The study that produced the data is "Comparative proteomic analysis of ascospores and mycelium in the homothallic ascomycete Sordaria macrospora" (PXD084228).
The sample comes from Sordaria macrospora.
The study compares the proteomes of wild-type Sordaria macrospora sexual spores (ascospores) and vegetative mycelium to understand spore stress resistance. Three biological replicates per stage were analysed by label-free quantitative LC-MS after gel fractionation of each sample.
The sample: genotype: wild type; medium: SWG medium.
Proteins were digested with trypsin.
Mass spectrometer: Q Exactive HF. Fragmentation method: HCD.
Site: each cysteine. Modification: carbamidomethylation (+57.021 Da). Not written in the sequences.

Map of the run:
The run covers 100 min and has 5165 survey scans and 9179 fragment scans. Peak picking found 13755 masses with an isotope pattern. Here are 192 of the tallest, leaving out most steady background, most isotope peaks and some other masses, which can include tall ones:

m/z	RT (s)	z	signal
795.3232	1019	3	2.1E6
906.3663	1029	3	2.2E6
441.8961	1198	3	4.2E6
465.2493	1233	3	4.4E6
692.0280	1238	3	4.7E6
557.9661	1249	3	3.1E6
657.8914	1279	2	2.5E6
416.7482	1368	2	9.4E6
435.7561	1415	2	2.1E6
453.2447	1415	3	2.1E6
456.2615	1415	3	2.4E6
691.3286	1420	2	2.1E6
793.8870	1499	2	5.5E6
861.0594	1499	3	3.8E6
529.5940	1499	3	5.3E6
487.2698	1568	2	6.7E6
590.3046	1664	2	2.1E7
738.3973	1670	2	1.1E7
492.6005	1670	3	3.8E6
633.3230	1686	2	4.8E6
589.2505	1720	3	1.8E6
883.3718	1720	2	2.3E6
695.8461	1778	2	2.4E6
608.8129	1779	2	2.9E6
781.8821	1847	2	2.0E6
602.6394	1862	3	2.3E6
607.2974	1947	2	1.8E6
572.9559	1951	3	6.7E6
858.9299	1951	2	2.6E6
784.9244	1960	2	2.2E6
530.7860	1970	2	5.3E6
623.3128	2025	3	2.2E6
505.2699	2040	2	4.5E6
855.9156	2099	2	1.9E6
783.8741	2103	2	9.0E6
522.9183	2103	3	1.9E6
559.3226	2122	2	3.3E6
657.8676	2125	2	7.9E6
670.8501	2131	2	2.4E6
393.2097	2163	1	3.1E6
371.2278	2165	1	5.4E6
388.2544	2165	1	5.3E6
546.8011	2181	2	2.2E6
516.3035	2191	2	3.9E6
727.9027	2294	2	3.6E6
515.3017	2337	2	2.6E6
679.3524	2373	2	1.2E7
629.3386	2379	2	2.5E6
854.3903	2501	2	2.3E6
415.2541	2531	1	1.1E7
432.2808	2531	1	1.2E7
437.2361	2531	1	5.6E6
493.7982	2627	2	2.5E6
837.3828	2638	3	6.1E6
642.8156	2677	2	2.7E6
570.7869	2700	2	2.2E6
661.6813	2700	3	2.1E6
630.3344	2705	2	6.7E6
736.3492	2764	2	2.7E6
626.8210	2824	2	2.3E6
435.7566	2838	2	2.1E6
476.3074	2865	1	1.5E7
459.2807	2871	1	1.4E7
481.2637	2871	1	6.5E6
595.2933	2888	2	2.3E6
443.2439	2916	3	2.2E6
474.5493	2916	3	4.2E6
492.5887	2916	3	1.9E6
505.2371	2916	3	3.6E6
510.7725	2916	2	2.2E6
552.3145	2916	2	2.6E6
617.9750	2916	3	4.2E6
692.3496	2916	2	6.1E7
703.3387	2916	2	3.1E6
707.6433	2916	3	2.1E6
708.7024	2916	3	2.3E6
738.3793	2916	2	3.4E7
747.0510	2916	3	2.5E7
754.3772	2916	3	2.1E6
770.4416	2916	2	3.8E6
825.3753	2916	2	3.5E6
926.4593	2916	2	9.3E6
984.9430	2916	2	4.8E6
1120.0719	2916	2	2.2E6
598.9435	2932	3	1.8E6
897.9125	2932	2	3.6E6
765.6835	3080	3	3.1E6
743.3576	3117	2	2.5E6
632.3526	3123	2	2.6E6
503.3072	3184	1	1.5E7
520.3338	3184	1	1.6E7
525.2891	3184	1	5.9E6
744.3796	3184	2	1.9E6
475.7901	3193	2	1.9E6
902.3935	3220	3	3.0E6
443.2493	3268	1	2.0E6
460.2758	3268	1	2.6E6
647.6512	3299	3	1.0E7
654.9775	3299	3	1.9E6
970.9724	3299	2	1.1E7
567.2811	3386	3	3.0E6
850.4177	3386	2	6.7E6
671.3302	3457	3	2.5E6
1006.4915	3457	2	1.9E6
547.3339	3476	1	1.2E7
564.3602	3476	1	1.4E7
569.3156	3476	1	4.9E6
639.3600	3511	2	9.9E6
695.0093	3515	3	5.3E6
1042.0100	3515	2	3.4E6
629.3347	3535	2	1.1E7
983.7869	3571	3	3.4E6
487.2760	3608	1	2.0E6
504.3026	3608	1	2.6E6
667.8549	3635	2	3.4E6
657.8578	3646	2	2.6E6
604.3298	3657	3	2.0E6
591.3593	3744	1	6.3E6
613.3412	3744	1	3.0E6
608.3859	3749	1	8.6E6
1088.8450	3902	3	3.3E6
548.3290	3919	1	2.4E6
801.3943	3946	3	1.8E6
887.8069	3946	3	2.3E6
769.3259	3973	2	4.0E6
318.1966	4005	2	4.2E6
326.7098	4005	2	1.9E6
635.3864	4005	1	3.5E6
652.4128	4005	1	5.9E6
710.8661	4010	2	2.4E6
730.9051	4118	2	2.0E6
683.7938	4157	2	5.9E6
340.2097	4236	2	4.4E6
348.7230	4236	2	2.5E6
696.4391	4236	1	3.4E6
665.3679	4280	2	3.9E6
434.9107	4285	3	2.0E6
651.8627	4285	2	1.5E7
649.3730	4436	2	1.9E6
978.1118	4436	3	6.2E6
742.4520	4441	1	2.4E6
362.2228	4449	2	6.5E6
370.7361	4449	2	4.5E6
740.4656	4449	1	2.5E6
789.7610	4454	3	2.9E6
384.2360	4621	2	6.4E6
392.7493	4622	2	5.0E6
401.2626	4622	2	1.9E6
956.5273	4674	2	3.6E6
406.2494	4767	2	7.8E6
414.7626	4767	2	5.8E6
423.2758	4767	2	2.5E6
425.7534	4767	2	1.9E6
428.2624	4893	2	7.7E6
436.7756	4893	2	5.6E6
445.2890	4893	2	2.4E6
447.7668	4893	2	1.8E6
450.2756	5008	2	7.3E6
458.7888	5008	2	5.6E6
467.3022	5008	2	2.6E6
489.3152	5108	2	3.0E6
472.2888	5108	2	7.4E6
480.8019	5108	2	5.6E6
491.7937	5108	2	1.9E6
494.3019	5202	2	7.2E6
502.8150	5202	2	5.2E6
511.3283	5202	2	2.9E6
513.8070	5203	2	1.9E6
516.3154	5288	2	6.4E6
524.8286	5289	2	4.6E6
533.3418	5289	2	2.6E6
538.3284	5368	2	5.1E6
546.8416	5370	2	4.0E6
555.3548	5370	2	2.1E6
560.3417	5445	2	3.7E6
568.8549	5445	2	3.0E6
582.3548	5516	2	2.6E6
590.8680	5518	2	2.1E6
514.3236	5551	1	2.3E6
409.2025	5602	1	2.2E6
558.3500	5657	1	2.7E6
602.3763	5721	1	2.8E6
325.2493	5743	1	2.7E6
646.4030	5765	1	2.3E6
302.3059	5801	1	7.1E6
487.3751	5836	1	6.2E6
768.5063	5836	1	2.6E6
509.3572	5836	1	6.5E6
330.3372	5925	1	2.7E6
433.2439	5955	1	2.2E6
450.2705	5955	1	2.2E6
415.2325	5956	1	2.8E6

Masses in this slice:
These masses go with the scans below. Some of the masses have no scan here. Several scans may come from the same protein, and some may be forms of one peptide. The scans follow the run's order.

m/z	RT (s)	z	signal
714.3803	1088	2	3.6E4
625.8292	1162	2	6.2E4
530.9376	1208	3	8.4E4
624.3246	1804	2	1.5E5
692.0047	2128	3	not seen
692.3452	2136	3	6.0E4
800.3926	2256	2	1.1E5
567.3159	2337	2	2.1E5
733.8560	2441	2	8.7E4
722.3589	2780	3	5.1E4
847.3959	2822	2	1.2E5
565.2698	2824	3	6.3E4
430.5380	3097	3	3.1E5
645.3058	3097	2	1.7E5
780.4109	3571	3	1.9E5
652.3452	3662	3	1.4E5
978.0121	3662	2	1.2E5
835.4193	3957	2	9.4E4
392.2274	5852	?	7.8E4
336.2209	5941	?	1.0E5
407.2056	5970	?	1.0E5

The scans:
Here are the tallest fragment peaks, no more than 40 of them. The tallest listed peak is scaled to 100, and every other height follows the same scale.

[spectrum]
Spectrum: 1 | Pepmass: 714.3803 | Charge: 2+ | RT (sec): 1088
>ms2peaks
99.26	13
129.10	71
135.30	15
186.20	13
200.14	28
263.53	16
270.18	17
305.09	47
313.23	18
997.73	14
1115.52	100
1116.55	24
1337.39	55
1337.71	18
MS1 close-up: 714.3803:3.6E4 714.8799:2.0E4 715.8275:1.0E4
Candidates, best first:
1. AKIPSEEEAGQIR: 60%
Protein: ubiquitinyl hydrolase 1 (SMACR_02643, A0A8S9A397), if the peptide is right
Peaks accounted for: y10 1115.52; b2 200.14; b3 313.23

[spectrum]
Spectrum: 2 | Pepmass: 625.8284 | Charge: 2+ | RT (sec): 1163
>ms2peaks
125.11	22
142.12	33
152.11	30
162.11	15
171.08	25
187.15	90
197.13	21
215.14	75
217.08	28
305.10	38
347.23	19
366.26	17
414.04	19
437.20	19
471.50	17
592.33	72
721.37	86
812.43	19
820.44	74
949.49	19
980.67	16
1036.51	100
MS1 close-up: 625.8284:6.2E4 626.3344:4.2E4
Candidates, best first:
1. LTSEVEGSTSLK: 99%
Protein: Uncharacterized protein (SMACR_03465, A0A8S8ZXP4)
Peaks accounted for: y3 347.23; y6 592.33; y7 721.37; y8 820.44; y9 949.49; y10 1036.51; b2 215.14; b2-H2O 197.13; a2 187.15; SE internal 217.08

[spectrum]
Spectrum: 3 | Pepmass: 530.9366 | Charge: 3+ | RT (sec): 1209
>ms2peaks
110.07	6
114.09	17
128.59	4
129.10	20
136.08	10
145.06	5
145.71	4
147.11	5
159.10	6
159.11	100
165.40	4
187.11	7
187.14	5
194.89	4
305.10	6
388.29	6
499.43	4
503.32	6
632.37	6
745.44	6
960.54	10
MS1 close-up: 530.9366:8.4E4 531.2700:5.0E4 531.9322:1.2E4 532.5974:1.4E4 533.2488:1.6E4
Candidates, best first:
1. SVDGSNASQLEDLKK: 99%
Protein: Uncharacterized protein (SMACR_03465, A0A8S8ZXP4)
Peaks accounted for: y1 147.11; y3 388.29; y4 503.32; y5 632.37; y6 745.44; y8 960.54; b2 187.11; y1-H2O 129.10; a2 159.11; GS internal 145.06

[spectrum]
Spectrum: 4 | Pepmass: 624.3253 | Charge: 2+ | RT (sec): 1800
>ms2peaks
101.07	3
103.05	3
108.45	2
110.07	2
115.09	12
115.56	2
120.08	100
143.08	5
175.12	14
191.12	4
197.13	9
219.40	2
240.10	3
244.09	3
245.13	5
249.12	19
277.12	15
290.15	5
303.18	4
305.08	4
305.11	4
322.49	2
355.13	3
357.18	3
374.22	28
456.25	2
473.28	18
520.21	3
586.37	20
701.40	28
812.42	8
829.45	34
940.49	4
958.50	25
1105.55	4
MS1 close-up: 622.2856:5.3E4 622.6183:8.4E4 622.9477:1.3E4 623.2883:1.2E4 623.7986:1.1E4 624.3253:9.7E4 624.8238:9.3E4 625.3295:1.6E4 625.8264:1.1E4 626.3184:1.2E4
Candidates, best first:
1. AAFEQDLVAQR: 99%
Protein: Uncharacterized protein (SMACR_03465, A0A8S8ZXP4)
Peaks accounted for: y1 175.12; y2 303.18; y3 374.22; y4 473.28; y5 586.37; y6 701.40; y7 829.45; y8 958.50; y9 1105.55; b2 143.08; b3 290.15; y3-NH3 357.18; y4-NH3 456.25; y7-NH3 812.42; y8-H2O 940.49; a2 115.09; QD internal 244.09; FE-CO internal 249.12; FE internal 277.12; Q immonium 101.07; F immonium 120.08

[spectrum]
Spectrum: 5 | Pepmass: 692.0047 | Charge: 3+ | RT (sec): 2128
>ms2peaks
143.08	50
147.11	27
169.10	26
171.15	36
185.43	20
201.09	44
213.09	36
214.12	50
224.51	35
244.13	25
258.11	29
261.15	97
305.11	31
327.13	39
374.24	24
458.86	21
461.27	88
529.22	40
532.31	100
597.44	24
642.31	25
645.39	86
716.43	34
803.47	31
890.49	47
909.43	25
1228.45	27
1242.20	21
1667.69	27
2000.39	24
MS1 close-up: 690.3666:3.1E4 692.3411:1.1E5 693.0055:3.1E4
Candidates, best first:
1. AAAEGEIEPDNSSSALASINK: 99%
Protein: Uncharacterized protein (SMACR_03465, A0A8S8ZXP4)
Peaks accounted for: y1 147.11; y2 261.15; y3 374.24; y4 461.27; y5 532.31; y6 645.39; y7 716.43; y8 803.47; y9 890.49; b2 143.08; b3 214.12; b6 529.22; b7 642.31; y2-NH3 244.13; AE internal 201.09; PD internal 213.09; AEG internal 258.11; PDN internal 327.13

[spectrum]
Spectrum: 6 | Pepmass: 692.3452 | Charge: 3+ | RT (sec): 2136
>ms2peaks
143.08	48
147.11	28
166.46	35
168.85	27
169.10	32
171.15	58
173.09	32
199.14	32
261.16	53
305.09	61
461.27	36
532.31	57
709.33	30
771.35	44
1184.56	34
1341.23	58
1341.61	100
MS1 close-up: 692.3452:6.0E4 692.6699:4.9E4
Candidates, best first:
1. AAAEGEIEPDNSSSALASINK with an M+1 precursor: 85%
Protein: Uncharacterized protein (SMACR_03465, A0A8S8ZXP4)
Peaks accounted for: y1 147.11; y2 261.16; y4 461.27; y5 532.31; b2 143.08; b8 771.35

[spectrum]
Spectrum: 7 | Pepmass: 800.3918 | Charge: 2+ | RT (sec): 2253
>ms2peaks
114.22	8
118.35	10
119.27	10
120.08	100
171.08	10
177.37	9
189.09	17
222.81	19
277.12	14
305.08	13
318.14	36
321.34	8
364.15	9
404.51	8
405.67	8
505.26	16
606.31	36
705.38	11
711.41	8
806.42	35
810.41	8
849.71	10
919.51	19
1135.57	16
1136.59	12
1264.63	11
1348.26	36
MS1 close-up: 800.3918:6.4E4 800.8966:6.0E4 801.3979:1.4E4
Candidates, best first:
1. TSFESELTVTSEAAK: 99%
Protein: Uncharacterized protein (SMACR_03465, A0A8S8ZXP4)
Peaks accounted for: y5 505.26; y6 606.31; y7 705.38; y8 806.42; y9 919.51; y11 1135.57; y12 1264.63; b2 189.09; b2-H2O 171.08; b3-H2O 318.14; FE internal 277.12; SFE internal 364.15; F immonium 120.08

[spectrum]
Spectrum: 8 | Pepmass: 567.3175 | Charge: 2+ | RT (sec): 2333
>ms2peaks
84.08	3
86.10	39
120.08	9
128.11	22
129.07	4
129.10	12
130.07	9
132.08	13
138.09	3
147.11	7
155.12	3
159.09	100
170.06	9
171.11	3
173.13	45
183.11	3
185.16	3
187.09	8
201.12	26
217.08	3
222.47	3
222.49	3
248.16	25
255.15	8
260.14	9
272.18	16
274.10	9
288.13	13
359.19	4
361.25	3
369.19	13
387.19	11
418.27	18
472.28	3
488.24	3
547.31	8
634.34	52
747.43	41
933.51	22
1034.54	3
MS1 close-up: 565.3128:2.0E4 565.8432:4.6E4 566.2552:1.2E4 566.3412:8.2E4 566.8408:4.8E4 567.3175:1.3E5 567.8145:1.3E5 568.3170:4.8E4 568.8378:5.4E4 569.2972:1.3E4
Candidates, best first:
1. VTWLSEGITK: 99%
Protein: ubiquitinyl hydrolase 1 (SMACR_02643, A0A8S9A397)
Peaks accounted for: y1 147.11; y2 248.16; y3 361.25; y4 418.27; y5 547.31; y6 634.34; y7 747.43; y8 933.51; y9 1034.54; b2 201.12; y1-H2O 129.10; b2-H2O 183.11; b3-H2O 369.19; a2 173.13; GI internal 171.11; SE internal 217.08; TW-CO internal 260.14; SEG internal 274.10; TW internal 288.13; LSEG internal 387.19; K-NH3 immonium 84.08; L/I immonium 86.10; W immonium 159.09

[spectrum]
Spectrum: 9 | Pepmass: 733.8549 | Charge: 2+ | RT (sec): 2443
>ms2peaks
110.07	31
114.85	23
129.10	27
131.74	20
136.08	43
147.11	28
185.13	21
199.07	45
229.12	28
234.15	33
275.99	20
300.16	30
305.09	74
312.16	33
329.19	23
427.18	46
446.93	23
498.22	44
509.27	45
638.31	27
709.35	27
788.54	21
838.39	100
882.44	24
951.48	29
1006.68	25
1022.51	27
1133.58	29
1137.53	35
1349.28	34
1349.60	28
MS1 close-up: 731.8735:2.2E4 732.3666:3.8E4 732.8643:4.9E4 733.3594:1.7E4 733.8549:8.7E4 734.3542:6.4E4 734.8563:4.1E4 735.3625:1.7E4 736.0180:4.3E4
Candidates, best first:
1. ESLDALEAEYQAK: 99%
Protein: Uncharacterized protein (SMACR_03465, A0A8S8ZXP4)
Peaks accounted for: y1 147.11; y4 509.27; y5 638.31; y6 709.35; y7 838.39; y8 951.48; y9 1022.51; y10 1137.53; y1-H2O 129.10; b2-H2O 199.07; b3-H2O 312.16; b4-H2O 427.18; b5-H2O 498.22; AL internal 185.13; LD internal 229.12; LDA internal 300.16; Y immonium 136.08

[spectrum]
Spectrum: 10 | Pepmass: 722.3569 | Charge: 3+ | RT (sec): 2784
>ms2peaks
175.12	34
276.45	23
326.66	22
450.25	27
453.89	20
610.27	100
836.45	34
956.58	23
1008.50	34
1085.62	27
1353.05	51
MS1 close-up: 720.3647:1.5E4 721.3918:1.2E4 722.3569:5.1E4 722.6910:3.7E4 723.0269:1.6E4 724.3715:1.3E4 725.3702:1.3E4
Candidates, best first:
1. ETLKAEELQDGDIICFQR: 90%
Protein: ubiquitinyl hydrolase 1 (SMACR_02643, A0A8S9A397)
Peaks accounted for: y1 175.12; y3 450.25; y4 610.27; y6 836.45; y8 1008.50

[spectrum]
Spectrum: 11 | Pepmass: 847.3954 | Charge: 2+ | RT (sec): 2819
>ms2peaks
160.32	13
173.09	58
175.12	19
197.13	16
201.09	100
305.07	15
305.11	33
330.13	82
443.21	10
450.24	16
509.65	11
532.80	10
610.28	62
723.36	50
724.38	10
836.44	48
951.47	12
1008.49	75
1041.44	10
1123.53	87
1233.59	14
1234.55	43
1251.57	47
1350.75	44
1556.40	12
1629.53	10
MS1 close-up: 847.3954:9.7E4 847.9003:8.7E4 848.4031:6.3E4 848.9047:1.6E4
Against scan 10, the neutral mass is about 471.27 Da lighter. Shared peaks include scan 10's y1, y3, y4, y6 and y8.
Candidates, best first:
1. AEELQDGDIICFQR: 99%
Protein: ubiquitinyl hydrolase 1 (SMACR_02643, A0A8S9A397)
Peaks accounted for: y1 175.12; y3 450.24; y4 610.28; y5 723.36; y6 836.44; y7 951.47; y8 1008.49; y9 1123.53; y10 1251.57; b2 201.09; b3 330.13; b4 443.21; y10-H2O 1233.59; y10-NH3 1234.55; a2 173.09

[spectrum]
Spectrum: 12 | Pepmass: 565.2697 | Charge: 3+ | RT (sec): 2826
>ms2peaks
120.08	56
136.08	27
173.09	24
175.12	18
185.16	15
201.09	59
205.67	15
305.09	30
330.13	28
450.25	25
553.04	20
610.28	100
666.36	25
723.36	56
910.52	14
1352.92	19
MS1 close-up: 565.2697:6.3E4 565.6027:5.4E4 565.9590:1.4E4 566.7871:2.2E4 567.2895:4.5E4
The same neutral mass as scan 11, in a different charge state and at about the same time. Recurring here: scan 11's b2, b3, y1, y3, y4 and y5.
Candidates, best first:
1. AEELQDGDIICFQR: 90%
Protein: ubiquitinyl hydrolase 1 (SMACR_02643, A0A8S9A397)
Peaks accounted for: y1 175.12; y3 450.25; y4 610.28; y5 723.36; b2 201.09; b3 330.13; a2 173.09; F immonium 120.08

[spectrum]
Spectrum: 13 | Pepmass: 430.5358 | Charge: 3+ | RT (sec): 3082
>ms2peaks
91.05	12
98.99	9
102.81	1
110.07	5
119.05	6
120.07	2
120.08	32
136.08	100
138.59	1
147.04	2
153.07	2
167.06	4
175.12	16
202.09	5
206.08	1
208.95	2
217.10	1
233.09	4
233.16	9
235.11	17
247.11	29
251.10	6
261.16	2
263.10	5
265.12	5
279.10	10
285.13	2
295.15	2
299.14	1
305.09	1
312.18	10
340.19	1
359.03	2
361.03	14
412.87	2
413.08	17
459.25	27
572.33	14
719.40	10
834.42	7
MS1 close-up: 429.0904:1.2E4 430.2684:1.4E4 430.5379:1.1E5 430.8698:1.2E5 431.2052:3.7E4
Candidates, best first:
1. EYYDFLFHR: 99%
Protein: ubiquitinyl hydrolase 1 (SMACR_02643, A0A8S9A397)
Peaks accounted for: y1 175.12; y2 312.18; y3 459.25; y4 572.33; y5 719.40; y6 834.42; y2-NH3 295.15; a2 265.12; FL-CO internal 233.16; DF-CO internal 235.11; YD-CO internal 251.10; FL internal 261.16; DF internal 263.10; YD internal 279.10; FH internal 285.13; H immonium 110.07; F immonium 120.08; Y immonium 136.08

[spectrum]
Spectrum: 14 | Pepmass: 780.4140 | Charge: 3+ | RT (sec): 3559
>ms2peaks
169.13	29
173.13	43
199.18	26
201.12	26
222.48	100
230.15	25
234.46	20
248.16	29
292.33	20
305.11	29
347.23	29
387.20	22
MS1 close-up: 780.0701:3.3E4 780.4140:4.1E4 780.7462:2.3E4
Candidates, best first:
1. VTWLSEGITKEDQYDLLVTK with an M+1 precursor: 60%
Protein: ubiquitinyl hydrolase 1 (SMACR_02643, A0A8S9A397), if the peptide is right
Peaks accounted for: y2 248.16; y3 347.23; b2 201.12; b3 387.20; y2-H2O 230.15; a2 173.13

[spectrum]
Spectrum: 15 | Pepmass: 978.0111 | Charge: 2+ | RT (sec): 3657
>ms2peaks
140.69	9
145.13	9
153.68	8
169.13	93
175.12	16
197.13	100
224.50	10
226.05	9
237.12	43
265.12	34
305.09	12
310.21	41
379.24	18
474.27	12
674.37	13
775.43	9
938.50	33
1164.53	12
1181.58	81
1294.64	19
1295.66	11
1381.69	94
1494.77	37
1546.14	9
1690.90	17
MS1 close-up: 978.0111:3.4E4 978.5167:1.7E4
Candidates, best first:
1. TYPVISINEYTTVVAER: 99%
Protein: ubiquitinyl hydrolase 1 (SMACR_02643, A0A8S9A397)
Peaks accounted for: y1 175.12; y4 474.27; y6 674.37; y7 775.43; y8 938.50; y10 1181.58; y11 1294.64; y12 1381.69; y13 1494.77; y15 1690.90; b2 265.12; a2 237.12; PV-CO internal 169.13; PV internal 197.13; PVI internal 310.21

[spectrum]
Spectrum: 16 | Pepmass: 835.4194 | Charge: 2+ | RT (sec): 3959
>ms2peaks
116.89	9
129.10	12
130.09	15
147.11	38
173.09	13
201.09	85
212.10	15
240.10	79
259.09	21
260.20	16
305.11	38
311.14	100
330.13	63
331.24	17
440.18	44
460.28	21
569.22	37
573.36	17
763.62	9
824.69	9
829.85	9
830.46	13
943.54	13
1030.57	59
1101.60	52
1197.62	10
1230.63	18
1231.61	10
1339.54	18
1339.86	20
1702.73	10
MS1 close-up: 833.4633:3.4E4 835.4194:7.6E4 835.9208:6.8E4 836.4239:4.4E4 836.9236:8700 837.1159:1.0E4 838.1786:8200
Candidates, best first:
1. (-17.03)-QQAEEASLEQLEALK: 99%
Protein: Uncharacterized protein (SMACR_03465, A0A8S8ZXP4)
Peaks accounted for: y1 147.11; y2 260.20; y3 331.24; y4 460.28; y5 573.36; y7 830.46; y8 943.54; y9 1030.57; y10 1101.60; b2 240.10; b3 311.14; b4 440.18; b5 569.22; y1-H2O 129.10; y1-NH3 130.09; a2 212.10; AE-CO internal 173.09; AE internal 201.09; EE internal 259.09; AEE internal 330.13

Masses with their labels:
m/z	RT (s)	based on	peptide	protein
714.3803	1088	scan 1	AKIPSEEEAGQIR (uncertain)	ubiquitinyl hydrolase 1 (A0A8S9A397), if the peptide is right
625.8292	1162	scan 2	LTSEVEGSTSLK	Uncharacterized protein (A0A8S8ZXP4)
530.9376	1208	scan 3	SVDGSNASQLEDLKK	Uncharacterized protein (A0A8S8ZXP4)
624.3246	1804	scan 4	AAFEQDLVAQR	Uncharacterized protein (A0A8S8ZXP4)
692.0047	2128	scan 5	AAAEGEIEPDNSSSALASINK	Uncharacterized protein (A0A8S8ZXP4)
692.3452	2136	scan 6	AAAEGEIEPDNSSSALASINK with an M+1 precursor	Uncharacterized protein (A0A8S8ZXP4)
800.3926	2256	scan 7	TSFESELTVTSEAAK	Uncharacterized protein (A0A8S8ZXP4)
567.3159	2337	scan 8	VTWLSEGITK	ubiquitinyl hydrolase 1 (A0A8S9A397)
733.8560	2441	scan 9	ESLDALEAEYQAK	Uncharacterized protein (A0A8S8ZXP4)
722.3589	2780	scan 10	ETLKAEELQDGDIICFQR	ubiquitinyl hydrolase 1 (A0A8S9A397)
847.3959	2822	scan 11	AEELQDGDIICFQR	ubiquitinyl hydrolase 1 (A0A8S9A397)
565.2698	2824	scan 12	AEELQDGDIICFQR	ubiquitinyl hydrolase 1 (A0A8S9A397)
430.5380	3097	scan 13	EYYDFLFHR	ubiquitinyl hydrolase 1 (A0A8S9A397)
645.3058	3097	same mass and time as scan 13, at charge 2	EYYDFLFHR	ubiquitinyl hydrolase 1 (A0A8S9A397)
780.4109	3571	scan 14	VTWLSEGITKEDQYDLLVTK with an M+1 precursor (uncertain)	ubiquitinyl hydrolase 1 (A0A8S9A397), if the peptide is right
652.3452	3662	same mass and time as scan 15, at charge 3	TYPVISINEYTTVVAER	ubiquitinyl hydrolase 1 (A0A8S9A397)
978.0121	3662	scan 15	TYPVISINEYTTVVAER	ubiquitinyl hydrolase 1 (A0A8S9A397)
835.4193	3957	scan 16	(-17.03)-QQAEEASLEQLEALK	Uncharacterized protein (A0A8S8ZXP4)
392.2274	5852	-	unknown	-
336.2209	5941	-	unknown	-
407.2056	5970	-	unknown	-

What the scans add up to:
- Scans 2, 3, 4, 5, 6, 7, 9 and 16: 7 peptides of Uncharacterized protein (SMACR_03465, A0A8S8ZXP4). These scans cover residues 411-423, 869-883, 922-936, 1061-1072, 1255-1280 and 1385-1405 of its 1436 residues.
- Scans 8, 10, 11, 12, 13 and 15: 5 peptides of ubiquitinyl hydrolase 1 (SMACR_02643, A0A8S9A397). These scans cover residues 799-816, 846-854, 967-976 and 1029-1045 of its 1162 residues. Scans 1 and 14 may belong here too.